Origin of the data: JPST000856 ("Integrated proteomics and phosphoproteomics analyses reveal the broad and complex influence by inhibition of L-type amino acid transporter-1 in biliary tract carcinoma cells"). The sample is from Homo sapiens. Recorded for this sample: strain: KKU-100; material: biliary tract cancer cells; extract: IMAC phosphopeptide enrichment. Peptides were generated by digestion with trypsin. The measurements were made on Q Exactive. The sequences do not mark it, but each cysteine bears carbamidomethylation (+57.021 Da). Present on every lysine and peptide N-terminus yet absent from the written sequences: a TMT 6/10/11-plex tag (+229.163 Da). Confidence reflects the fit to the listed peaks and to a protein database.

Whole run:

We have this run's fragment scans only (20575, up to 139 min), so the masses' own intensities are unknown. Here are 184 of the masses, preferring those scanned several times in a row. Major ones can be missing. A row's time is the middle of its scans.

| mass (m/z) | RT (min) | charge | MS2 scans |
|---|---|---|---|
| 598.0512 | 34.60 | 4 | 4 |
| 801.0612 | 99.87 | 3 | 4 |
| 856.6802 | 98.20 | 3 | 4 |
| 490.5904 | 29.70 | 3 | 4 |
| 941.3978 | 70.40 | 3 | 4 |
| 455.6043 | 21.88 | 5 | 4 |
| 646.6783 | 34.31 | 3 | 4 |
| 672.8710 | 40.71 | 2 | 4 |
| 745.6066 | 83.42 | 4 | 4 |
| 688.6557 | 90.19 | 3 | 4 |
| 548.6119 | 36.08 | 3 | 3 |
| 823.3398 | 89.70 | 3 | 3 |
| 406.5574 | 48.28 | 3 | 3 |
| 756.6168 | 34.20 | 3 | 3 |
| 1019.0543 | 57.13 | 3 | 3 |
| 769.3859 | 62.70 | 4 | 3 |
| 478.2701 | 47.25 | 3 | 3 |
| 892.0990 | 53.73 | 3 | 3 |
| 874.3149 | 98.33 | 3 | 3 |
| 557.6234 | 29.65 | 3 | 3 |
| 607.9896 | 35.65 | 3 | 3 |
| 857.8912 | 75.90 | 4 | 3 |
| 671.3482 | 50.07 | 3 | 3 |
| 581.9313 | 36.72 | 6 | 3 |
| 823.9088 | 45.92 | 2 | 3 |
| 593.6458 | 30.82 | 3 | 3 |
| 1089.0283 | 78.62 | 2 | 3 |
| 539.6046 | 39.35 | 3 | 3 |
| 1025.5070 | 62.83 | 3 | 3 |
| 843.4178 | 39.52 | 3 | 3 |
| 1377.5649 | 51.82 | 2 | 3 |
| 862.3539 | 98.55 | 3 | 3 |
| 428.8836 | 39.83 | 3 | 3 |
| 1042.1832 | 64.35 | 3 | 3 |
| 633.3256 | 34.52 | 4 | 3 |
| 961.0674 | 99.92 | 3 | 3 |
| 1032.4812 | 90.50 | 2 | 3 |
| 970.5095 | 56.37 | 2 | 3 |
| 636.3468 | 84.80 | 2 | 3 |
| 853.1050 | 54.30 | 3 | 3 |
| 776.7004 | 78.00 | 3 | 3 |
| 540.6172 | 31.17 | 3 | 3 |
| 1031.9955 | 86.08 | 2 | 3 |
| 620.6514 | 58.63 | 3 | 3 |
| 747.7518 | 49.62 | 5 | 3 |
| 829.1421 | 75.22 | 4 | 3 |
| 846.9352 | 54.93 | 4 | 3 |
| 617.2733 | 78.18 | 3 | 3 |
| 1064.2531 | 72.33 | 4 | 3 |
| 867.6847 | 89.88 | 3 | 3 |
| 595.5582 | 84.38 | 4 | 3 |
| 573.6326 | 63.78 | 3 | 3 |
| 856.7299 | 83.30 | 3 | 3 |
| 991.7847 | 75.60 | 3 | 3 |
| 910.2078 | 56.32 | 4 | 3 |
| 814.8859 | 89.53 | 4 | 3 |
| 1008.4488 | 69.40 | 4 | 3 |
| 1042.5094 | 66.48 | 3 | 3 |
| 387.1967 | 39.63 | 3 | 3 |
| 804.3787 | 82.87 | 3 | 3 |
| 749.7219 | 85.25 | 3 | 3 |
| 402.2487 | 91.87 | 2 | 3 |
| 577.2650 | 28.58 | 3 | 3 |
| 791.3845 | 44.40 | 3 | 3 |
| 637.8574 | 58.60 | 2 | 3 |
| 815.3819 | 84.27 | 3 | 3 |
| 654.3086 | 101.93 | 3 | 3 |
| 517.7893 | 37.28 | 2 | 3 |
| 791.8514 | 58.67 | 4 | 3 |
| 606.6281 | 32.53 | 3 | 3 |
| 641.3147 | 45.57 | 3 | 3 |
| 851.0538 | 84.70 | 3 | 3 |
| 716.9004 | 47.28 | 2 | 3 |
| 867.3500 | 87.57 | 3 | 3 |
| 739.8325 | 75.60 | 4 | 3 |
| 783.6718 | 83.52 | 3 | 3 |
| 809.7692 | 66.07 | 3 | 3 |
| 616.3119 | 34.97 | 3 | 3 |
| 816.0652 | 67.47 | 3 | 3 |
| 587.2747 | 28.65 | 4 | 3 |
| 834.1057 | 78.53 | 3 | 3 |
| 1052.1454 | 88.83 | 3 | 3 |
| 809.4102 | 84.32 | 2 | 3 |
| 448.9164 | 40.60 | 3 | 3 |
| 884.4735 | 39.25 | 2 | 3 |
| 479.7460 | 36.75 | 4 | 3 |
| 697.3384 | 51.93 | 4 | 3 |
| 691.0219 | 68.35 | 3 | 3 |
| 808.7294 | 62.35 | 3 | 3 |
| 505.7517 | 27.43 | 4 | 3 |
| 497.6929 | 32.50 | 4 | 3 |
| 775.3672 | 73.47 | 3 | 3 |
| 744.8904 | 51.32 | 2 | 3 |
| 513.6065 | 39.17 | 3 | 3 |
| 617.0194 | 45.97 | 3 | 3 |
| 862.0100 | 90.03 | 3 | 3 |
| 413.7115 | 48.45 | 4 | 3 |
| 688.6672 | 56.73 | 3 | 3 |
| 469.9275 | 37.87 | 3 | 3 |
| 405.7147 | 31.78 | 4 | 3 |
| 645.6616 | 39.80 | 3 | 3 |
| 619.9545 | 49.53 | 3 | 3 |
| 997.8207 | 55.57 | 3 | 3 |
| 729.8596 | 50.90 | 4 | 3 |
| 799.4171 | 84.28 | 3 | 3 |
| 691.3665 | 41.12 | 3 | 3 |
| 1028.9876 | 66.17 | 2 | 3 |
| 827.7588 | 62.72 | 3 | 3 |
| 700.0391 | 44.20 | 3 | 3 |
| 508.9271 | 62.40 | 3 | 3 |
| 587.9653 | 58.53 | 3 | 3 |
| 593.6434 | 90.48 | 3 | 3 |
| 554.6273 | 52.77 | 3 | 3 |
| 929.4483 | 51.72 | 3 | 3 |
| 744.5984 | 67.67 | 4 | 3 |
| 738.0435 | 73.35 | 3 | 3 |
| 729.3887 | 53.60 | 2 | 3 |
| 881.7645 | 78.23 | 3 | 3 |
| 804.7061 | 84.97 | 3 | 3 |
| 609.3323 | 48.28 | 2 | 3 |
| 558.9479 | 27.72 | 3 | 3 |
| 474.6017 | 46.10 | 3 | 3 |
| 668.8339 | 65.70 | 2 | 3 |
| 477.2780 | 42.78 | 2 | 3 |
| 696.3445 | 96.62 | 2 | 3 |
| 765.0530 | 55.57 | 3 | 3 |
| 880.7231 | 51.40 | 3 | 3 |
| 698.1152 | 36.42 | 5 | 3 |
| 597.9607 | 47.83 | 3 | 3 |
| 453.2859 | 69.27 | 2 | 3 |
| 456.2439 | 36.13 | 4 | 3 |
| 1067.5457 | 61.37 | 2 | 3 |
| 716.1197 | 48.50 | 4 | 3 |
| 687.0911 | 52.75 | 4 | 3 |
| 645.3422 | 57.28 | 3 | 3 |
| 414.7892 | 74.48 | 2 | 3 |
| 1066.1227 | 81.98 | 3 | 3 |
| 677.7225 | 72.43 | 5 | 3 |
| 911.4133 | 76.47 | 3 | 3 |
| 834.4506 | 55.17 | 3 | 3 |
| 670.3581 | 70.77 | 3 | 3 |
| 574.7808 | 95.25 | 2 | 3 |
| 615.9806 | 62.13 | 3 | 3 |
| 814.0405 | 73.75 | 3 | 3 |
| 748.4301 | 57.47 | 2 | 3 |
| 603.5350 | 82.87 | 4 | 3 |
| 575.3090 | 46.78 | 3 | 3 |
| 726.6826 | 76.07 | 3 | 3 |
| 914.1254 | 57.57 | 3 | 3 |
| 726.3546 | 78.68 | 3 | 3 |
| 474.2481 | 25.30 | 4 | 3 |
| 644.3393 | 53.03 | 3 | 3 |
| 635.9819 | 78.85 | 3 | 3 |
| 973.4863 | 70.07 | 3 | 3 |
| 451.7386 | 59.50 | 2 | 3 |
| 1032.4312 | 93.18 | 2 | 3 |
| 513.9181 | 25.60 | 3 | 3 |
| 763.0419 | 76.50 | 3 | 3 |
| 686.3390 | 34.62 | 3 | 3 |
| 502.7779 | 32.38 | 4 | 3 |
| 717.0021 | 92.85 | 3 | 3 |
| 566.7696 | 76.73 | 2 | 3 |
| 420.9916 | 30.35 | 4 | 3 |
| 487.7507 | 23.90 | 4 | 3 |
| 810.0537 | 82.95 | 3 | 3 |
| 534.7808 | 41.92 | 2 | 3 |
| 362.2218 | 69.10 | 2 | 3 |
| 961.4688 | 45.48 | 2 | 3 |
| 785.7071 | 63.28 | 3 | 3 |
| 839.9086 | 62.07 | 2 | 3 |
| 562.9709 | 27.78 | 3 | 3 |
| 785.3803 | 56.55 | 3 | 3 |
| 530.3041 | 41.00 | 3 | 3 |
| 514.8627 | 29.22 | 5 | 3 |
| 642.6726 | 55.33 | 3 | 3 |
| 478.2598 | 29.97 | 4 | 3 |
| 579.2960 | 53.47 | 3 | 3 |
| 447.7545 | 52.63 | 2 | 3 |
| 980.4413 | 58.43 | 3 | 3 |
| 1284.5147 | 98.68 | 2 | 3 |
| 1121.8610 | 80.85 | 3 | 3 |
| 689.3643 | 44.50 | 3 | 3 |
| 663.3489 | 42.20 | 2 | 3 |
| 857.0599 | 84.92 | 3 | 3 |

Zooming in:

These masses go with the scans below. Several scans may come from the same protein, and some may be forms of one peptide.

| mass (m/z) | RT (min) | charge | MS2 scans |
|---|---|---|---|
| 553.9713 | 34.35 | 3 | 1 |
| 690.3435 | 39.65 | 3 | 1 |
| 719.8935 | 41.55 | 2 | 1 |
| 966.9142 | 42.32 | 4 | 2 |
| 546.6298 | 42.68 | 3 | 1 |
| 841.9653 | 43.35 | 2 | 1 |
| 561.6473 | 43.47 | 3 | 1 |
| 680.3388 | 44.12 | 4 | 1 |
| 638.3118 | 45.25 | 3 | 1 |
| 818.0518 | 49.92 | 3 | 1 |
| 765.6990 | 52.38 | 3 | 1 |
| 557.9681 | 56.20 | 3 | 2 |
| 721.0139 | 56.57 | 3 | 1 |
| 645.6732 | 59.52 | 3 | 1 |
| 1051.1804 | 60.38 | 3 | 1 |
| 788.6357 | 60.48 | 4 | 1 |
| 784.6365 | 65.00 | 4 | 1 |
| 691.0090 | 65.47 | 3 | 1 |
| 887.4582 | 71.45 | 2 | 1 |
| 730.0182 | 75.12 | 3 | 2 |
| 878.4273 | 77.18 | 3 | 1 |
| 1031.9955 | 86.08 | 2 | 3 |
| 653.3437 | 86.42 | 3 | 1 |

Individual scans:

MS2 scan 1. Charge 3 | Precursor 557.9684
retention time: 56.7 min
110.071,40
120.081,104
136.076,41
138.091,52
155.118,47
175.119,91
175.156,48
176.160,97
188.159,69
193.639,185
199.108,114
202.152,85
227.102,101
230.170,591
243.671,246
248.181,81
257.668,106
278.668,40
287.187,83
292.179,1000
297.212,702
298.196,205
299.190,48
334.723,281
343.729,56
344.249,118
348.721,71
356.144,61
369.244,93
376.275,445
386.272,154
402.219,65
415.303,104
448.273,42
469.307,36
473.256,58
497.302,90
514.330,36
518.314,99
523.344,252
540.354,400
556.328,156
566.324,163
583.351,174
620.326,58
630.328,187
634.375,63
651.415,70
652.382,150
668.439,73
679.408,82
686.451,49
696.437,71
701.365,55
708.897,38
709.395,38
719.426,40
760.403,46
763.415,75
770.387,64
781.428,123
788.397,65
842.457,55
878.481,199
Fragment annotation: 120.081 -> imm. F; 193.639 -> b1 2+; 230.170 -> whole tag; 257.668 -> b2 2+; 292.179 -> b3-H3PO4 2+; 348.721 -> b4-H3PO4 2+; 356.144 -> internal PEE; 376.275 -> y1; 386.272 -> b1; 497.302 -> b2-NH3; 514.330 -> b2; 523.344 -> y2; 583.351 -> b3-H3PO4; 634.375 -> y3-H2O; 652.382 -> y3; 696.437 -> b4-H3PO4; 763.415 -> y4-H2O; 781.428 -> y4; 878.481 -> y5
Top candidate: RQS(ph)IPEEFK (almost certain)
Protein: Glutamate receptor-interacting protein 1 (GRIP1, Q9Y3R0)

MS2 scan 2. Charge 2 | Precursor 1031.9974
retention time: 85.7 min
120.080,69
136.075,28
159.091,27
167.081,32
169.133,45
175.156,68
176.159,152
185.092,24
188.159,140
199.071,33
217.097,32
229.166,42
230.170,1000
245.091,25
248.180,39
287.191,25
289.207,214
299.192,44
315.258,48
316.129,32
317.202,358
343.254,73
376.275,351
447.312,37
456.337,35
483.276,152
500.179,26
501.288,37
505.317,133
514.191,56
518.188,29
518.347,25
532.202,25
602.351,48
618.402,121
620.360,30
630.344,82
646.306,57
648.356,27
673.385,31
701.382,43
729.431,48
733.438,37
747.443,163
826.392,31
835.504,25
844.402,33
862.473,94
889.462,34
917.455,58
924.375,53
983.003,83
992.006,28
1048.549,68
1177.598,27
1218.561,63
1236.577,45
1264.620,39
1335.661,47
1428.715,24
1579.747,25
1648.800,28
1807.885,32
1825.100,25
Fragment annotation: 120.080 -> imm. F; 159.091 -> imm. W; 230.170 -> whole tag; 289.207 -> a1; 316.129 -> internal EW; 317.202 -> b1; 376.275 -> y1; 483.276 -> b3-H3PO4; 505.317 -> y2; 518.188 -> internal SEWD; 618.402 -> y3; 630.344 -> b4-H3PO4; 701.382 -> b5-H3PO4; 729.431 -> y4-H2O; 747.443 -> y4; 862.473 -> y5; 917.455 -> b7-H3PO4; 983.003 -> parent-H3PO4 2+; 1048.549 -> y6; 1177.598 -> y7; 1218.561 -> b9-H3PO4; 1264.620 -> y8; 1335.661 -> y9; 1648.800 -> y12-H3PO4
Top candidate: SPS(ph)FASEWDEIEK (highly likely)
Protein: Ankyrin repeat and SAM domain-containing protein 1A (ANKS1A, Q92625)

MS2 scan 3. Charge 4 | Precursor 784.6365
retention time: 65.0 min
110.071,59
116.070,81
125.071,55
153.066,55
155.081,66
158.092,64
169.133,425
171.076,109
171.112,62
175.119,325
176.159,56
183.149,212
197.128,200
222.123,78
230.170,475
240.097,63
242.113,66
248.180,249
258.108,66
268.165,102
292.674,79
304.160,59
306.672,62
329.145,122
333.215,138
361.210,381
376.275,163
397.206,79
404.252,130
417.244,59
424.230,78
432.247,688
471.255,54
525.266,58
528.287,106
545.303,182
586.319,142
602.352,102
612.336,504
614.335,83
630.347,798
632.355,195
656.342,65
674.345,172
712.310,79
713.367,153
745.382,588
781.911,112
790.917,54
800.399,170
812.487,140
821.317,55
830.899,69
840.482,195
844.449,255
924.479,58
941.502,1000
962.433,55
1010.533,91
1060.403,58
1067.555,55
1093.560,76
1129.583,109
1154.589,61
Fragment annotation: 158.092 -> y1-NH3; 169.133 -> internal PV-CO; 171.112 -> internal VA; 175.119 -> y1; 197.128 -> internal PV; 230.170 -> whole tag; 240.097 -> internal EQ-H2O; 258.108 -> internal EQ; 268.165 -> internal PVA; 304.160 -> y2; 329.145 -> internal AEQ; 333.215 -> a1; 361.210 -> b1; 397.206 -> internal PVAE; 404.252 -> a2; 417.244 -> y3; 432.247 -> b2; 471.255 -> y8 2+; 525.266 -> internal PVAEQ; 545.303 -> y4; 602.352 -> a4; 612.336 -> b4-H2O; 630.347 -> b4; 632.355 -> b10-H3PO4 2+; 674.345 -> y5; 745.382 -> y6; 781.911 -> b13-H3PO4 2+; 812.487 -> a6; 830.899 -> b13 2+; 840.482 -> b6; 844.449 -> y7; 924.479 -> y8-NH3; 941.502 -> y8; 1129.583 -> y10
Top candidate: MAPTPIPTRS(ph)PSDSSTASTPVAEQIER (more likely than not); else MAPTPIPT(ph)RSPSDSSTASTPVAEQIER (less likely)
Protein: Drebrin (DBN1, Q16643)

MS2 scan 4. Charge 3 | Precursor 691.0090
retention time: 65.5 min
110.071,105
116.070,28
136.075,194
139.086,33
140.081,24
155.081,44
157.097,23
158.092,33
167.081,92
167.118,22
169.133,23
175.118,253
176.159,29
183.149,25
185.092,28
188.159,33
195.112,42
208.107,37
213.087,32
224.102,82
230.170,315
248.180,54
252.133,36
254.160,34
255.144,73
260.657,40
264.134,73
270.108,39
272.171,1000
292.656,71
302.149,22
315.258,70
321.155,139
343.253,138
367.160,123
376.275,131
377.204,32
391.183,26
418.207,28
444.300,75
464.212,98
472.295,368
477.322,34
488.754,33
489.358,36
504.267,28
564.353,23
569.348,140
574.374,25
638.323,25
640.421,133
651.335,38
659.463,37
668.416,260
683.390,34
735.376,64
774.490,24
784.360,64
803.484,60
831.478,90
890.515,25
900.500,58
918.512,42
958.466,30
Fragment annotation: 136.075 -> imm. Y; 155.081 -> internal PG; 157.097 -> internal SP-CO; 158.092 -> y1-NH3; 167.081 -> internal SP-H2O; 167.118 -> internal PP-CO; 175.118 -> y1; 185.092 -> internal SP; 195.112 -> internal PP; 213.087 -> internal DP; 230.170 -> whole tag; 252.133 -> internal PPG; 254.160 -> y2-H2O; 255.144 -> y2-NH3; 270.108 -> internal PGD; 272.171 -> y2; 315.258 -> a1; 343.253 -> b1; 367.160 -> internal PPGD; 444.300 -> a2; 464.212 -> internal PPPGD; 472.295 -> b2; 569.348 -> b3; 638.323 -> y6; 640.421 -> a4; 668.416 -> b4; 735.376 -> y7; 803.484 -> a5; 831.478 -> b5; 890.515 -> a6; 900.500 -> b6-H2O; 918.512 -> b6; 958.466 -> y10-H3PO4
Top candidate: LEPVYSPPGS(ph)PPPGDPR (almost certain)
Protein: Ribosomal protein S6 kinase alpha-4 (RPS6KA4, O75676)

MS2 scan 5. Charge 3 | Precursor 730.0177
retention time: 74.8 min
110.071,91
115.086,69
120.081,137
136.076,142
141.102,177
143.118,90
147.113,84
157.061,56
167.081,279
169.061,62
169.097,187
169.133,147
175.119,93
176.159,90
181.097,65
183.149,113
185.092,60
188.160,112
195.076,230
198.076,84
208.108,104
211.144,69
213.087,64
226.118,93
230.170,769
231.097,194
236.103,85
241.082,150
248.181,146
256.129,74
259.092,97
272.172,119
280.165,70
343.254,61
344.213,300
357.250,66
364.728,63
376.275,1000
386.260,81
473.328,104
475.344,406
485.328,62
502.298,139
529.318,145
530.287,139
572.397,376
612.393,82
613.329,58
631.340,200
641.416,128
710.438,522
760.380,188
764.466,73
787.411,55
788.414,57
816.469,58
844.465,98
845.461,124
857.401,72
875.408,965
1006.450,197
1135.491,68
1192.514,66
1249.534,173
Fragment annotation: 213.087 -> internal TE-H2O; 230.170 -> whole tag; 231.097 -> internal TE; 344.213 -> b1; 364.728 -> y5-H3PO4 2+; 376.275 -> y1; 475.344 -> y2; 502.298 -> a2; 530.287 -> b2; 572.397 -> y3; 613.329 -> b3-H2O; 631.340 -> b3; 641.416 -> y4-H3PO4; 760.380 -> b4; 857.401 -> b5-H2O; 875.408 -> b5; 1006.450 -> b6; 1135.491 -> b7; 1192.514 -> b8; 1249.534 -> b9
Top candidate: NWTEDMEGGISS(ph)PVK (highly likely)
Protein: Nuclear factor 1 C-type (NFIC, P08651)

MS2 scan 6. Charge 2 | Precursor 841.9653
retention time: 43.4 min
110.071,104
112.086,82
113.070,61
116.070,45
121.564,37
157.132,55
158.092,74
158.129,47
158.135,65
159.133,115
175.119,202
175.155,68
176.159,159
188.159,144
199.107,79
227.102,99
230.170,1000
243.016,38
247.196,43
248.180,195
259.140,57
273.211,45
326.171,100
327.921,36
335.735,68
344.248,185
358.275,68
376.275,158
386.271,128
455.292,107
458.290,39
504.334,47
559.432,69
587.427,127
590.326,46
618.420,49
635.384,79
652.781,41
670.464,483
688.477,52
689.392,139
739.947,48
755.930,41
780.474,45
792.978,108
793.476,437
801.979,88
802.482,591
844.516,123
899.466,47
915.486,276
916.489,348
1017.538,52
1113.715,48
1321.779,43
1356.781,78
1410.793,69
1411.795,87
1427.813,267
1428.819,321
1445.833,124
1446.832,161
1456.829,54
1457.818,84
Fragment annotation: 112.086 -> imm. R-NH3; 158.092 -> y1-NH3; 175.119 -> y1; 230.170 -> whole tag; 259.140 -> y2-NH3; 559.432 -> a1; 587.427 -> b1; 590.326 -> y5; 670.464 -> b2-H3PO4; 689.392 -> y6; 792.978 -> parent-H3PO4 2+; 915.486 -> y8
Top candidate: KT(ph)PEVVQSTR (highly likely)

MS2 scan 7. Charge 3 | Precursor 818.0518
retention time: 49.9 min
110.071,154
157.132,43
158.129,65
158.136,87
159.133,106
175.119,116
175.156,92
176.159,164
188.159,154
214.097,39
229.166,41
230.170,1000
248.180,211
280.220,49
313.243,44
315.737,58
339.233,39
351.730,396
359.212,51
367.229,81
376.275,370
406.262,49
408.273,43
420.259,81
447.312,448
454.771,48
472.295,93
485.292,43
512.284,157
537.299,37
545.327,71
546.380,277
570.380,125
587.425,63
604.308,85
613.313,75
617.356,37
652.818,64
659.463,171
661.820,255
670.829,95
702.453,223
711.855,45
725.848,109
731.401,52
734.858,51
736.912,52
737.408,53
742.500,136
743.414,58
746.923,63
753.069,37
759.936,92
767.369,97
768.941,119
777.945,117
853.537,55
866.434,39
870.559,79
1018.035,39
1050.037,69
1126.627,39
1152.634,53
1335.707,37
Fragment annotation: 110.071 -> imm. H; 230.170 -> whole tag; 351.730 -> b2 2+; 376.275 -> y1; 420.259 -> b3 2+; 447.312 -> y2; 454.771 -> b4-H3PO4 2+; 512.284 -> b5-H3PO4 2+; 546.380 -> y3; 587.425 -> b1; 659.463 -> y4; 702.453 -> b2; 742.500 -> y5-CH4SO; 870.559 -> y6-CH4SO
Top candidate: KDHS(ph)DS(ph)DDQM(ox)LVAK (almost certain)
Protein: G patch domain-containing protein 2 (GPATCH2, Q9NW75)

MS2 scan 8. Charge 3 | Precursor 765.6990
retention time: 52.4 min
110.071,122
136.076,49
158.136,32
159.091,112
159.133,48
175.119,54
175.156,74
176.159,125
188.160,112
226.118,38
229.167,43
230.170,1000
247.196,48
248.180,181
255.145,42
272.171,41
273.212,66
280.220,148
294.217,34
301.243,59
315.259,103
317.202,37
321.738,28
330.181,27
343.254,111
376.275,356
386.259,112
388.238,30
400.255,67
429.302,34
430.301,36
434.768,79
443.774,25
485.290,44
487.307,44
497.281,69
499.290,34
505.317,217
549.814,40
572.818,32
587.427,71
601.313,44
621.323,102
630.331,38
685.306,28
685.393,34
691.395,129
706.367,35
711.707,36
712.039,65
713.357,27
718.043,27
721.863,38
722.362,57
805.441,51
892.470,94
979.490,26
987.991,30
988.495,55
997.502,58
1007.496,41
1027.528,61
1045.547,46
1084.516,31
Fragment annotation: 159.091 -> imm. W; 230.170 -> whole tag; 294.217 -> b1 2+; 376.275 -> y1; 487.307 -> y2-H2O; 505.317 -> y2; 587.427 -> b1; 691.395 -> y3; 805.441 -> y4; 892.470 -> y5; 1007.496 -> y6
Top candidate: KM(ox)ES(ph)EEDSNWEK (almost certain)
Protein: Golgi phosphoprotein 3-like (GOLPH3L, Q9H4A5)

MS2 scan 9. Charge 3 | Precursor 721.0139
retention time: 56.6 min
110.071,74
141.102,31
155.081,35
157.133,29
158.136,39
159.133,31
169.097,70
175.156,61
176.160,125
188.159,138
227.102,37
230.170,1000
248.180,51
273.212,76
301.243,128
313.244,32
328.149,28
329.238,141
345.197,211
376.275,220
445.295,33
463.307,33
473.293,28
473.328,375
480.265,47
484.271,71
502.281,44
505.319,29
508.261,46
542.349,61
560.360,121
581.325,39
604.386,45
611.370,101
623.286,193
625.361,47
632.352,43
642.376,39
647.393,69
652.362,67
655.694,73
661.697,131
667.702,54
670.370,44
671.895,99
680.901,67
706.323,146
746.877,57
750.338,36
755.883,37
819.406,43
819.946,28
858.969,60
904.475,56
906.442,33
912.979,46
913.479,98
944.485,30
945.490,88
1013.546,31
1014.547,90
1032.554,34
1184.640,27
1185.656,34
Fragment annotation: 230.170 -> whole tag; 345.197 -> b1; 376.275 -> y1; 473.328 -> y2; 480.265 -> a2; 508.261 -> b2; 542.349 -> y3-H3PO4; 623.286 -> b3; 632.352 -> b7-H3PO4 2+; 670.370 -> y7-H2O 2+; 706.323 -> b4-H3PO4; 819.406 -> b5-H3PO4; 906.442 -> b6-H3PO4
Top candidate: DYDT(ph)LSKCS(ph)PK (about even); else DYDTLS(ph)KCS(ph)PK (less likely)
Protein: BAR/IMD domain-containing adapter protein 2-like 1 (BAIAP2L1, Q9UHR4)

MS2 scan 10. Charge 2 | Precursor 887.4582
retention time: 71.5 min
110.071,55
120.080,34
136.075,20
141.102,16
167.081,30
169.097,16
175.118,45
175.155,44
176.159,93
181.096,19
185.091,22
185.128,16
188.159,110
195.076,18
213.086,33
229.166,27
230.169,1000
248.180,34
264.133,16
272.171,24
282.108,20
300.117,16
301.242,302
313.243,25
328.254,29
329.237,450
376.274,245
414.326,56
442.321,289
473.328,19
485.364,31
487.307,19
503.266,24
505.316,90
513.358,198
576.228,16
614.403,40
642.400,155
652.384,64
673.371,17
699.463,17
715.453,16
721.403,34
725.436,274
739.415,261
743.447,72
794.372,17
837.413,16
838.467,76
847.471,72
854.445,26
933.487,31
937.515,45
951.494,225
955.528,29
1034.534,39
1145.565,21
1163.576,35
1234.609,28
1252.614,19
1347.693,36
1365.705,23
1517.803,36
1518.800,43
Fragment annotation: 120.080 -> imm. F; 185.091 -> internal PD-CO; 185.128 -> internal LA; 213.086 -> internal PD; 230.169 -> whole tag; 282.108 -> internal PDS-H2O; 300.117 -> internal PDS; 301.242 -> a1; 329.237 -> b1; 376.274 -> y1; 414.326 -> a2; 442.321 -> b2; 485.364 -> a3; 487.307 -> y2-H2O; 505.316 -> y2; 513.358 -> b3; 576.228 -> internal PDSFE; 614.403 -> a4; 642.400 -> b4; 652.384 -> y3; 721.403 -> y4-H2O; 725.436 -> b5-H3PO4; 739.415 -> y4; 837.413 -> y5-NH3; 838.467 -> parent-H3PO4 2+; 854.445 -> y5; 933.487 -> y6-H2O; 937.515 -> b7-H3PO4; 951.494 -> y6; 1034.534 -> y7-H3PO4; 1163.576 -> y8-H3PO4; 1234.609 -> y9-H3PO4; 1347.693 -> y10-H3PO4
Top candidate: VLAET(ph)PDSFEK (almost certain)
Protein: Nuclear pore complex protein Nup88 (NUP88, Q99567)

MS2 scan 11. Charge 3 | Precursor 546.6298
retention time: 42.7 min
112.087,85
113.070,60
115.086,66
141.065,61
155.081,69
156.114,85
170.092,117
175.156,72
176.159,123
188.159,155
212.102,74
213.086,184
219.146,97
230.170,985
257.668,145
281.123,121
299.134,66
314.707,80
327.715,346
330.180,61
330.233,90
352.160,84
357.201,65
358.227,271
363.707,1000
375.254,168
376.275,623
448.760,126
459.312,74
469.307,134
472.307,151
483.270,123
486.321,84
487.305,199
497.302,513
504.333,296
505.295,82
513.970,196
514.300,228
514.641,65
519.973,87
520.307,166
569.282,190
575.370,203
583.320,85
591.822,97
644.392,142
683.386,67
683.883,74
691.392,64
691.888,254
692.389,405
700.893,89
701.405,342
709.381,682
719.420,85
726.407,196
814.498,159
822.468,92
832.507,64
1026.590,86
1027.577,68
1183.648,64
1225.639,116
Fragment annotation: 112.087 -> imm. R-NH3; 213.086 -> internal PD; 230.170 -> whole tag; 257.668 -> b2 2+; 330.233 -> a1; 358.227 -> b1; 363.707 -> b4 2+; 376.275 -> y1; 448.760 -> b6 2+; 483.270 -> b7-H3PO4 2+; 486.321 -> y2-H2O; 487.305 -> y2-NH3; 497.302 -> b2-NH3; 504.333 -> y2; 513.970 -> parent-H3PO4 3+; 514.300 -> parent-H3PO4 3+ M+1; 575.370 -> y3; 644.392 -> y4-H3PO4; 709.381 -> b4-NH3; 726.407 -> b4; 814.498 -> y6-H3PO4; 822.468 -> b5-NH3
Top candidate: QRPDLGS(ph)AQK (almost certain)
Protein: DNA replication licensing factor MCM4 (MCM4, P33991)

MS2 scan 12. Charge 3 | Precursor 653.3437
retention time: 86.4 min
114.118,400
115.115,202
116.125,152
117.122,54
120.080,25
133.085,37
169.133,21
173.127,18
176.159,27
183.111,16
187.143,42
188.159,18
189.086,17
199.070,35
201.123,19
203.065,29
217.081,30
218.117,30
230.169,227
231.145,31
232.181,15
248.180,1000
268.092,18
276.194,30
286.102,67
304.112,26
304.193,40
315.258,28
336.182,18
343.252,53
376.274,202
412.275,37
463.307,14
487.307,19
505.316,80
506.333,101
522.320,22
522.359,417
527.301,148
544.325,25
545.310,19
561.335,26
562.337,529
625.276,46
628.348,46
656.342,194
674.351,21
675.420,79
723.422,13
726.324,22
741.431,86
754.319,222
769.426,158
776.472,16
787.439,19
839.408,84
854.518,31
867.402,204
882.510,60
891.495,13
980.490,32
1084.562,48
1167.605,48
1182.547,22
Fragment annotation: 230.169 -> whole tag; 286.102 -> internal SDT-H2O; 304.112 -> internal SDT; 315.258 -> a1; 343.252 -> b1; 376.274 -> y1; 412.275 -> b2-H3PO4; 487.307 -> y2-H2O; 505.316 -> y2; 527.301 -> b3-H3PO4; 544.325 -> y3-H2O; 545.310 -> y3-NH3; 562.337 -> y3; 625.276 -> b3; 656.342 -> b4-H3PO4; 675.420 -> y4; 726.324 -> a4; 754.319 -> b4; 769.426 -> b5-H3PO4; 776.472 -> y5; 839.408 -> a5; 867.402 -> b5; 882.510 -> b6-H3PO4; 891.495 -> y6; 980.490 -> b6; 1084.562 -> b8-H3PO4; 1182.547 -> b8
Top candidate: IS(ph)DEILSDTIGEK (almost certain)
Protein: Transmembrane protein 184C (TMEM184C, Q9NVA4)

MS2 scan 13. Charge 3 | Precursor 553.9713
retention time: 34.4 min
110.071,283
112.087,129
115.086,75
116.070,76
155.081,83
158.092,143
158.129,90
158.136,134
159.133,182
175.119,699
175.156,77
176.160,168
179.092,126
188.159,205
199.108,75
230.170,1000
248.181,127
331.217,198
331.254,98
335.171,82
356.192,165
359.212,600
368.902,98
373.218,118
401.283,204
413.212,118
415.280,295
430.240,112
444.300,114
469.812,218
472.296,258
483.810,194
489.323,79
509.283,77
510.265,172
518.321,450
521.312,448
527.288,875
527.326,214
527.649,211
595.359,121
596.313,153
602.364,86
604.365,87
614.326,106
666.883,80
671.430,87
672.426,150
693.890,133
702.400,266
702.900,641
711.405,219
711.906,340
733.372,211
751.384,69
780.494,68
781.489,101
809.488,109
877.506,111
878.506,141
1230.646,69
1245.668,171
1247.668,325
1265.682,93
Fragment annotation: 110.071 -> imm. H; 112.087 -> imm. R-NH3; 155.081 -> internal PG; 158.092 -> y1-NH3; 175.119 -> y1; 199.108 -> internal PT; 230.170 -> whole tag; 331.217 -> a1; 356.192 -> y3-NH3; 359.212 -> b1; 373.218 -> y3; 413.212 -> y4-NH3; 415.280 -> b3 2+; 430.240 -> y4; 444.300 -> a2; 472.296 -> b2; 483.810 -> b4 2+; 509.283 -> y5-H2O; 510.265 -> y5-NH3; 518.321 -> b5-H3PO4 2+; 521.312 -> parent-H3PO4 3+; 527.288 -> y5; 595.359 -> b7-H3PO4 2+; 596.313 -> y6-H3PO4; 602.364 -> y9-H3PO4 2+; 733.372 -> y7-H3PO4
Top candidate: EIKHS(ph)PGPTR (almost certain)
Protein: Optineurin (OPTN, Q96CV9)

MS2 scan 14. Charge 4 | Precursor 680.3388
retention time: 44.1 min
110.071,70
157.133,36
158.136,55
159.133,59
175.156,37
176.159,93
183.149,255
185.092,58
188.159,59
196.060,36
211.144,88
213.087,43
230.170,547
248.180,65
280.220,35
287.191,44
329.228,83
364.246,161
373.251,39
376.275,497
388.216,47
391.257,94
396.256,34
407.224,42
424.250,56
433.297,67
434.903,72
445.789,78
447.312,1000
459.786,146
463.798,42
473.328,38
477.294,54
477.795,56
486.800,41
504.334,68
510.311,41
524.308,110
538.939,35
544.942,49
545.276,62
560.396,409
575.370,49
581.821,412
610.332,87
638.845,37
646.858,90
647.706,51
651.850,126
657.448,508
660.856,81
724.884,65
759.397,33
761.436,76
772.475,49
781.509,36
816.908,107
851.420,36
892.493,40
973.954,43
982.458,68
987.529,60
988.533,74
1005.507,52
Fragment annotation: 110.071 -> imm. H; 183.149 -> internal PL-CO; 185.092 -> internal DP-CO; 211.144 -> internal PL; 213.087 -> internal DP; 230.170 -> whole tag; 287.191 -> b1; 329.228 -> y4 2+; 376.275 -> y1; 388.216 -> b6 3+; 391.257 -> b3 2+; 396.256 -> a2; 407.224 -> b7 3+; 424.250 -> b2; 447.312 -> y2; 459.786 -> b4 2+; 524.308 -> b5 2+; 560.396 -> y3; 581.821 -> b6 2+; 610.332 -> b7 2+; 651.850 -> b8-H2O 2+; 657.448 -> y4; 660.856 -> b8 2+; 724.884 -> b9 2+; 759.397 -> b10-H3PO4 2+; 772.475 -> y5; 781.509 -> b3; 816.908 -> b11-H3PO4 2+; 982.458 -> b14-H3PO4 2+
Top candidate: GHKHEDGTQS(ph)DSEDPLAK (more likely than not); else GHKHEDGT(ph)QSDSEDPLAK (less likely)
Protein: Centrosomal protein of 170 kDa protein B (CEP170B, Q9Y4F5)

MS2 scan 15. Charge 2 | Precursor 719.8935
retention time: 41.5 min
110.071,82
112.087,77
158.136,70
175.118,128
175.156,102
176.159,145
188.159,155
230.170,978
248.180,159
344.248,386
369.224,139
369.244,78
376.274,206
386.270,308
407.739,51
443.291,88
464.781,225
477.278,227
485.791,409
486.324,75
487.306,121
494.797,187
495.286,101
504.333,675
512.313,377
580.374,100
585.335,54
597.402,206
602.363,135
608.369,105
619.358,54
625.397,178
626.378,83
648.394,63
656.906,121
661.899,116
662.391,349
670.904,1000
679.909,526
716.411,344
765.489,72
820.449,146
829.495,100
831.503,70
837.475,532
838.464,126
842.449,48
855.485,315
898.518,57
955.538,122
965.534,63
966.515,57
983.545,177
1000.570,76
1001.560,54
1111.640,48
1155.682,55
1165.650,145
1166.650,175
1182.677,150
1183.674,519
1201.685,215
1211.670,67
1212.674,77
Fragment annotation: 112.087 -> imm. R-NH3; 230.170 -> whole tag; 376.274 -> y1; 386.270 -> b1; 443.291 -> b2; 486.324 -> y2-H2O; 487.306 -> y2-NH3; 504.333 -> y2; 512.313 -> b3-H3PO4; 619.358 -> y3; 625.397 -> b4-H3PO4; 670.904 -> parent-H3PO4 2+; 716.411 -> y4; 829.495 -> y5; 837.475 -> b6-H3PO4; 898.518 -> y6-H3PO4; 955.538 -> y7-H3PO4; 965.534 -> b7-H3PO4
Top candidate: RGS(ph)LPDQK (almost certain)
Protein: F-box only protein 42 (FBXO42, Q6P3S6)

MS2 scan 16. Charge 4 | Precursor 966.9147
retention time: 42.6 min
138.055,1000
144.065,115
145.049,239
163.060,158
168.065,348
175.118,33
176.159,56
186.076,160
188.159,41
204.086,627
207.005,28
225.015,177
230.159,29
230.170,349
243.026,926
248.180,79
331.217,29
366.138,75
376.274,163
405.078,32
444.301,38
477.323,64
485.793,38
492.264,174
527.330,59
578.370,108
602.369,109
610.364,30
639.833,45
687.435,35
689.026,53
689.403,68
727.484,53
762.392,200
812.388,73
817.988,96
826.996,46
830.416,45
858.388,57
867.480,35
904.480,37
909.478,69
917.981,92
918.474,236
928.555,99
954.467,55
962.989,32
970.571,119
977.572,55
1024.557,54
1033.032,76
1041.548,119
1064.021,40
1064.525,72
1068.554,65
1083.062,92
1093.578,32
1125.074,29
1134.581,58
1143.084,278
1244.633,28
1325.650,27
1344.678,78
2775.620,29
Fragment annotation: no ion series assigned
Top candidate: no peptide assigned

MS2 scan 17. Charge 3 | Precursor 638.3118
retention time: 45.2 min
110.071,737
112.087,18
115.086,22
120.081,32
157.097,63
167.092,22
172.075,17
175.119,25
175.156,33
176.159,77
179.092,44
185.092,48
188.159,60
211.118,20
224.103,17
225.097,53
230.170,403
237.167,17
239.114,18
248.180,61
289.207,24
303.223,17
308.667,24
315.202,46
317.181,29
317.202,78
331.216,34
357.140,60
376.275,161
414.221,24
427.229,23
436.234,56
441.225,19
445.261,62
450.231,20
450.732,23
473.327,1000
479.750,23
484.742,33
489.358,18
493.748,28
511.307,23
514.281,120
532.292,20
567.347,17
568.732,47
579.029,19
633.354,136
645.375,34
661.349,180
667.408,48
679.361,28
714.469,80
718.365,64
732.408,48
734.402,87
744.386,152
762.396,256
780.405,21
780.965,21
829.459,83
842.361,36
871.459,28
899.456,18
Fragment annotation: 110.071 -> imm. H; 120.081 -> imm. F; 157.097 -> internal PS-CO; 185.092 -> internal PS; 211.118 -> internal TH-CO; 230.170 -> whole tag; 237.167 -> y2 2+; 239.114 -> internal TH; 289.207 -> a1; 317.202 -> b1; 357.140 -> internal PSGD; 376.275 -> y1; 445.261 -> b2; 450.231 -> b6-H2O 2+; 473.327 -> y2; 493.748 -> b7-H3PO4 2+; 514.281 -> b3-H2O; 532.292 -> b3; 645.375 -> y4; 661.349 -> b4-H2O; 679.361 -> b4; 732.408 -> y5; 762.396 -> b5-H2O; 780.405 -> b5; 829.459 -> y6; 899.456 -> b6-H2O
Top candidate: SQSFTHS(ph)PSGDPK (about even); else SQSFT(ph)HSPSGDPK (less likely); else SQS(ph)FTHSPSGDPK (less likely)
Protein: Centrosomal protein of 170 kDa protein B (CEP170B, Q9Y4F5)

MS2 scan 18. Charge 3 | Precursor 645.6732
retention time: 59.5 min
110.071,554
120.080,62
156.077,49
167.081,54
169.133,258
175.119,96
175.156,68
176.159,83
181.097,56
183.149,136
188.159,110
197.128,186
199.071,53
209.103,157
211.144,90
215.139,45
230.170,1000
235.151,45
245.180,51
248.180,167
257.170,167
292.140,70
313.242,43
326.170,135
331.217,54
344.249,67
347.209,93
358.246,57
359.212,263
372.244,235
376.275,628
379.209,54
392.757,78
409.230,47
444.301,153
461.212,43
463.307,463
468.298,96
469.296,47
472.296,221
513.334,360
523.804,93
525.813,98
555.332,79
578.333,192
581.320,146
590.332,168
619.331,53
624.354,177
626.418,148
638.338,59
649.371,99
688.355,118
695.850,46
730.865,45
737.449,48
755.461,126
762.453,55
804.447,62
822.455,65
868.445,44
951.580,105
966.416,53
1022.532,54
Fragment annotation: 110.071 -> imm. H; 230.170 -> whole tag; 257.170 -> y2 2+; 326.170 -> internal PVE; 331.217 -> a1; 359.212 -> b1; 376.275 -> y1; 444.301 -> a2; 472.296 -> b2; 513.334 -> y2; 555.332 -> b3-CH4SO; 619.331 -> b3; 626.418 -> y3; 688.355 -> b4-H3PO4; 737.449 -> y4-H2O; 755.461 -> y4; 951.580 -> y6; 966.416 -> b6-H2O
Top candidate: EIM(ox)S(ph)PTPVELHK (highly likely); else EIM(ox)SPT(ph)PVELHK (less likely)
Protein: Glutamate receptor-interacting protein 1 (GRIP1, Q9Y3R0)

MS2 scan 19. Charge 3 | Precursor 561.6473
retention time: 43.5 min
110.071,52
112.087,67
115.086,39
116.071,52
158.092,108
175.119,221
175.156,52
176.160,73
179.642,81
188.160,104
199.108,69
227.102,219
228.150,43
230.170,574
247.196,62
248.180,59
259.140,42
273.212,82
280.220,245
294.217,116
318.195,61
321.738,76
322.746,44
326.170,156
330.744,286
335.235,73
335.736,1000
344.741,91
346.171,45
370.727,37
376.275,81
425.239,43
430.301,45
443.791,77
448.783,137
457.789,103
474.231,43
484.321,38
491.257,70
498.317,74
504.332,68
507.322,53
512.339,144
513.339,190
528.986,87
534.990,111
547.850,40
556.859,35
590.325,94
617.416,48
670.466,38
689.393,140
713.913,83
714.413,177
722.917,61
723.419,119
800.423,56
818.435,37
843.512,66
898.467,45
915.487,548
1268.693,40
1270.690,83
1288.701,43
The same neutral mass as scan 6, at another charge and at about the same time. Recurring here: that scan's y1, y5, y6 and y8.
Fragment annotation: 112.087 -> imm. R-NH3; 158.092 -> y1-NH3; 175.119 -> y1; 199.108 -> internal PE-CO; 227.102 -> internal PE; 230.170 -> whole tag; 259.140 -> y2-NH3; 294.217 -> b1 2+; 326.170 -> internal PEV; 335.736 -> b2-H3PO4 2+; 346.171 -> y3-NH3; 425.239 -> internal PEVV; 448.783 -> b4-H3PO4 2+; 474.231 -> y4-NH3; 491.257 -> y4; 498.317 -> b5-H3PO4 2+; 528.986 -> parent-H3PO4 3+; 547.850 -> b6-H3PO4 2+; 590.325 -> y5; 670.466 -> b2-H3PO4; 689.393 -> y6; 800.423 -> y7-H2O; 818.435 -> y7; 898.467 -> y8-NH3; 915.487 -> y8
Top candidate: KT(ph)PEVVQSTR (highly likely)

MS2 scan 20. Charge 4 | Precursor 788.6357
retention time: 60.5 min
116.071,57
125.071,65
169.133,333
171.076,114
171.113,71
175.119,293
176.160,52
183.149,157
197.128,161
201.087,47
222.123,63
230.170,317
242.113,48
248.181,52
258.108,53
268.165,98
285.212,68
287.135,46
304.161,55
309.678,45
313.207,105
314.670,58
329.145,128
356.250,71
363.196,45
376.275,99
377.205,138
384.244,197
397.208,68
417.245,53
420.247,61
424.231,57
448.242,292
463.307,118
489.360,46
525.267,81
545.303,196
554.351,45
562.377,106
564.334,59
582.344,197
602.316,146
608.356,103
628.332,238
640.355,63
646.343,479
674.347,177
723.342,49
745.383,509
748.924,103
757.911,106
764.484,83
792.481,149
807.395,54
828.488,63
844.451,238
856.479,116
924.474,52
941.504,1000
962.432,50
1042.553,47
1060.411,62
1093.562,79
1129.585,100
Fragment annotation: 169.133 -> internal PV-CO; 171.113 -> internal VA; 175.119 -> y1; 197.128 -> internal PV; 201.087 -> internal AE; 230.170 -> whole tag; 258.108 -> internal EQ; 268.165 -> internal PVA; 287.135 -> y2-NH3; 304.161 -> y2; 329.145 -> internal AEQ; 377.205 -> b1; 384.244 -> b2-CH4SO; 397.208 -> internal PVAE; 417.245 -> y3; 420.247 -> a2; 448.242 -> b2; 525.267 -> internal PVAEQ; 582.344 -> b4-CH4SO; 628.332 -> b4-H2O; 640.355 -> b10-H3PO4 2+; 646.343 -> b4; 674.347 -> y5; 745.383 -> y6; 792.481 -> b6-CH4SO; 828.488 -> a6; 844.451 -> y7; 856.479 -> b6; 924.474 -> y8-NH3; 941.504 -> y8; 1042.553 -> y9; 1129.585 -> y10
Top candidate: M(ox)APTPIPTRS(ph)PSDSSTASTPVAEQIER (more likely than not); else M(ox)APTPIPT(ph)RSPSDSSTASTPVAEQIER (less likely)
Protein: Drebrin (DBN1, Q16643)

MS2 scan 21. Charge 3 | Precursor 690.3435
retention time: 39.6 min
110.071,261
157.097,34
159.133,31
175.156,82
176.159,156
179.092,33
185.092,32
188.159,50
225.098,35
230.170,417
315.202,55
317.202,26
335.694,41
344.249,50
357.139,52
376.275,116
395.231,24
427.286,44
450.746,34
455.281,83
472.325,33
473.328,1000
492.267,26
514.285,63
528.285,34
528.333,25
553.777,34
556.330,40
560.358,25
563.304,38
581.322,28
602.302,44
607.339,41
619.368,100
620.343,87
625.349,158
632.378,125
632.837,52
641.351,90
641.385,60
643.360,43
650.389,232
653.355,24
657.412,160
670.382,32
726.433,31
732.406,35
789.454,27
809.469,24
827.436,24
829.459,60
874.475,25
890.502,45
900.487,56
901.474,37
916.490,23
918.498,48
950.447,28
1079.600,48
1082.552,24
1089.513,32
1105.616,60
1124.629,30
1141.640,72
Fragment annotation: 110.071 -> imm. H; 230.170 -> whole tag; 335.694 -> b4-H3PO4 2+; 357.139 -> internal PSGD; 376.275 -> y1; 473.328 -> y2; 528.285 -> b7-H3PO4 2+; 670.382 -> b4-H3PO4; 732.406 -> y5; 829.459 -> y6; 916.490 -> y7; 918.498 -> b6-H3PO4
Top candidate: RSQS(ph)FTHSPSGDPK (about even); else RS(ph)QSFTHSPSGDPK (about even)
Protein: Centrosomal protein of 170 kDa protein B (CEP170B, Q9Y4F5)

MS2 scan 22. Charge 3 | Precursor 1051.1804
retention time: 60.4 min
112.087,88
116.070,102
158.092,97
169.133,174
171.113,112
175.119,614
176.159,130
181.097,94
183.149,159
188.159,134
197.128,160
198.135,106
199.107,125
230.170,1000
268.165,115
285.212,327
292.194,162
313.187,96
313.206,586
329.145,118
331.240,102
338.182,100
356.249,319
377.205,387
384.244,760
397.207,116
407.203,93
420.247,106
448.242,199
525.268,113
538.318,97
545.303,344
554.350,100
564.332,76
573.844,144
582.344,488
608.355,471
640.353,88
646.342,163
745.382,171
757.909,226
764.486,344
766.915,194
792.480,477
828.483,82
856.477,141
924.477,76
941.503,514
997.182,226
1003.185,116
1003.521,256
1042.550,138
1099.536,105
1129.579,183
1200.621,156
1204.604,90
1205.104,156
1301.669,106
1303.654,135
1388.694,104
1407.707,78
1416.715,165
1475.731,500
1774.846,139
Fragment annotation: 112.087 -> imm. R-NH3; 158.092 -> y1-NH3; 175.119 -> y1; 230.170 -> whole tag; 268.165 -> internal PVA; 329.145 -> internal AEQ; 377.205 -> b1; 384.244 -> b2-CH4SO; 397.207 -> internal PVAE; 420.247 -> a2; 448.242 -> b2; 525.268 -> internal PVAEQ; 582.344 -> b4-CH4SO; 640.353 -> b10-H3PO4 2+; 646.342 -> b4; 745.382 -> y6; 792.480 -> b6-CH4SO; 828.483 -> a6; 856.477 -> b6; 924.477 -> y8-NH3; 941.503 -> y8; 1042.550 -> y9; 1099.536 -> y21-H3PO4 2+; 1129.579 -> y10; 1200.621 -> y11; 1204.604 -> y23-H3PO4 2+; 1205.104 -> y23-H3PO4 2+ M+1; 1301.669 -> y12; 1303.654 -> y25-H3PO4 2+; 1388.694 -> y13; 1475.731 -> y14; 1774.846 -> y17
Top candidate: M(ox)APTPIPTRS(ph)PSDSSTASTPVAEQIER (highly likely); else M(ox)APTPIPT(ph)RSPSDSSTASTPVAEQIER (less likely)
Protein: Drebrin (DBN1, Q16643)

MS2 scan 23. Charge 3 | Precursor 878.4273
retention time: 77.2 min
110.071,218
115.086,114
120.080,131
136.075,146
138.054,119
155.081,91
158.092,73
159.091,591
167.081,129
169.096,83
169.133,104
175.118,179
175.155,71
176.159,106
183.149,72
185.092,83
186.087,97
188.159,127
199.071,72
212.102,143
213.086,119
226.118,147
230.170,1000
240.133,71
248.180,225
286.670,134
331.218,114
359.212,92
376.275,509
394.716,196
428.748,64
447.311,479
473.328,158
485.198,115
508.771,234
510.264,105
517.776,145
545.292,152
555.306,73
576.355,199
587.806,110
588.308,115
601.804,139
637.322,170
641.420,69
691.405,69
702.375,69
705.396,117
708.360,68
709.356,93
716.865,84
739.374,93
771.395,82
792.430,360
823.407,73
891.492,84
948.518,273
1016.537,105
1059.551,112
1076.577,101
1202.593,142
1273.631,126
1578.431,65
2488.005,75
Fragment annotation: 120.080 -> imm. F; 158.092 -> internal QG-CO; 159.091 -> imm. W; 186.087 -> internal QG; 230.170 -> whole tag; 286.670 -> b3 2+; 331.218 -> a1; 359.212 -> b1; 376.275 -> y1; 394.716 -> b5-H3PO4 2+; 447.311 -> y2; 508.771 -> b7-H3PO4 2+; 555.306 -> b3-NH3; 576.355 -> y3; 601.804 -> b9-H3PO4 2+; 637.322 -> b10-H3PO4 2+; 702.375 -> b4-NH3; 705.396 -> y4; 792.430 -> y5; 891.492 -> y6; 948.518 -> y7; 1016.537 -> b7-H3PO4; 1059.551 -> y8-NH3; 1076.577 -> y8; 1202.593 -> b9-H3PO4; 1273.631 -> b10-H3PO4
Top candidate: EGRFS(ph)LDGEAWQGVSEEAK (almost certain)
Protein: Ribosomal protein S6 kinase alpha-4 (RPS6KA4, O75676)

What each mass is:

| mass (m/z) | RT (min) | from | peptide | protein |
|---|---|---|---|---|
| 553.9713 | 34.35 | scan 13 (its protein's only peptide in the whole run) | EIKHS(ph)PGPTR | OPTN (rests on one peptide) |
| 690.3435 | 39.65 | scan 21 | RSQS(ph)FTHSPSGDPK (site uncertain) | CEP170B |
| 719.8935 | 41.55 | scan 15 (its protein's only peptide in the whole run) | RGS(ph)LPDQK | FBXO42 (rests on one peptide) |
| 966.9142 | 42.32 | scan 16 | unassigned | - |
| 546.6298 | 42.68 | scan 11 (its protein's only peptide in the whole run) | QRPDLGS(ph)AQK | MCM4 (rests on one peptide) |
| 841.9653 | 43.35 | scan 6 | KT(ph)PEVVQSTR | - |
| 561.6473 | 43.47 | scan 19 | KT(ph)PEVVQSTR | - |
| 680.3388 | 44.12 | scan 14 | GHKHEDGTQS(ph)DSEDPLAK (site uncertain) | CEP170B |
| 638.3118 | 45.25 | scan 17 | SQSFTHS(ph)PSGDPK (site uncertain) | CEP170B |
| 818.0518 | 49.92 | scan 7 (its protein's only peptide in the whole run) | KDHS(ph)DS(ph)DDQM(ox)LVAK | GPATCH2 (rests on one peptide) |
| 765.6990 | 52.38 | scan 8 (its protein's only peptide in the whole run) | KM(ox)ES(ph)EEDSNWEK | GOLPH3L (rests on one peptide) |
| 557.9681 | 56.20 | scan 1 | RQS(ph)IPEEFK | GRIP1 |
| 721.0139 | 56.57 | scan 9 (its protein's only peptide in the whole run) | DYDT(ph)LSKCS(ph)PK (site uncertain) | BAIAP2L1 (rests on one peptide) |
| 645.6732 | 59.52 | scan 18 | EIM(ox)S(ph)PTPVELHK (site uncertain) | GRIP1 |
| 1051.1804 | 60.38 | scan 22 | M(ox)APTPIPTRS(ph)PSDSSTASTPVAEQIER (site uncertain) | DBN1 |
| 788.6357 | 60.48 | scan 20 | M(ox)APTPIPTRS(ph)PSDSSTASTPVAEQIER (site uncertain) | DBN1 |
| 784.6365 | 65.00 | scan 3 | MAPTPIPTRS(ph)PSDSSTASTPVAEQIER (site uncertain) | DBN1 |
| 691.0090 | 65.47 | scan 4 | LEPVYSPPGS(ph)PPPGDPR | RPS6KA4 |
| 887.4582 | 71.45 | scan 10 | VLAET(ph)PDSFEK | NUP88 |
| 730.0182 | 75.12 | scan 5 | NWTEDMEGGISS(ph)PVK | NFIC |
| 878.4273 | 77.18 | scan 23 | EGRFS(ph)LDGEAWQGVSEEAK | RPS6KA4 |
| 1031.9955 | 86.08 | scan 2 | SPS(ph)FASEWDEIEK | ANKS1A |
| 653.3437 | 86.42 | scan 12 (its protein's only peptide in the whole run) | IS(ph)DEILSDTIGEK | TMEM184C (rests on one peptide) |

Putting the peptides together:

- Scans 1 and 18: 2 peptides of Glutamate receptor-interacting protein 1 (GRIP1, Q9Y3R0). These scans cover residues 41-49 and 993-1004 of its 1128 residues.
- Scans 4 and 23: 2 peptides of Ribosomal protein S6 kinase alpha-4 (RPS6KA4, O75676). These scans cover residues 338-354 and 630-648 of its 772 residues.
- Scans 14, 17 and 21: 3 peptides of Centrosomal protein of 170 kDa protein B (CEP170B, Q9Y4F5). These scans cover residues 351-368 and 418-431 of its 1589 residues.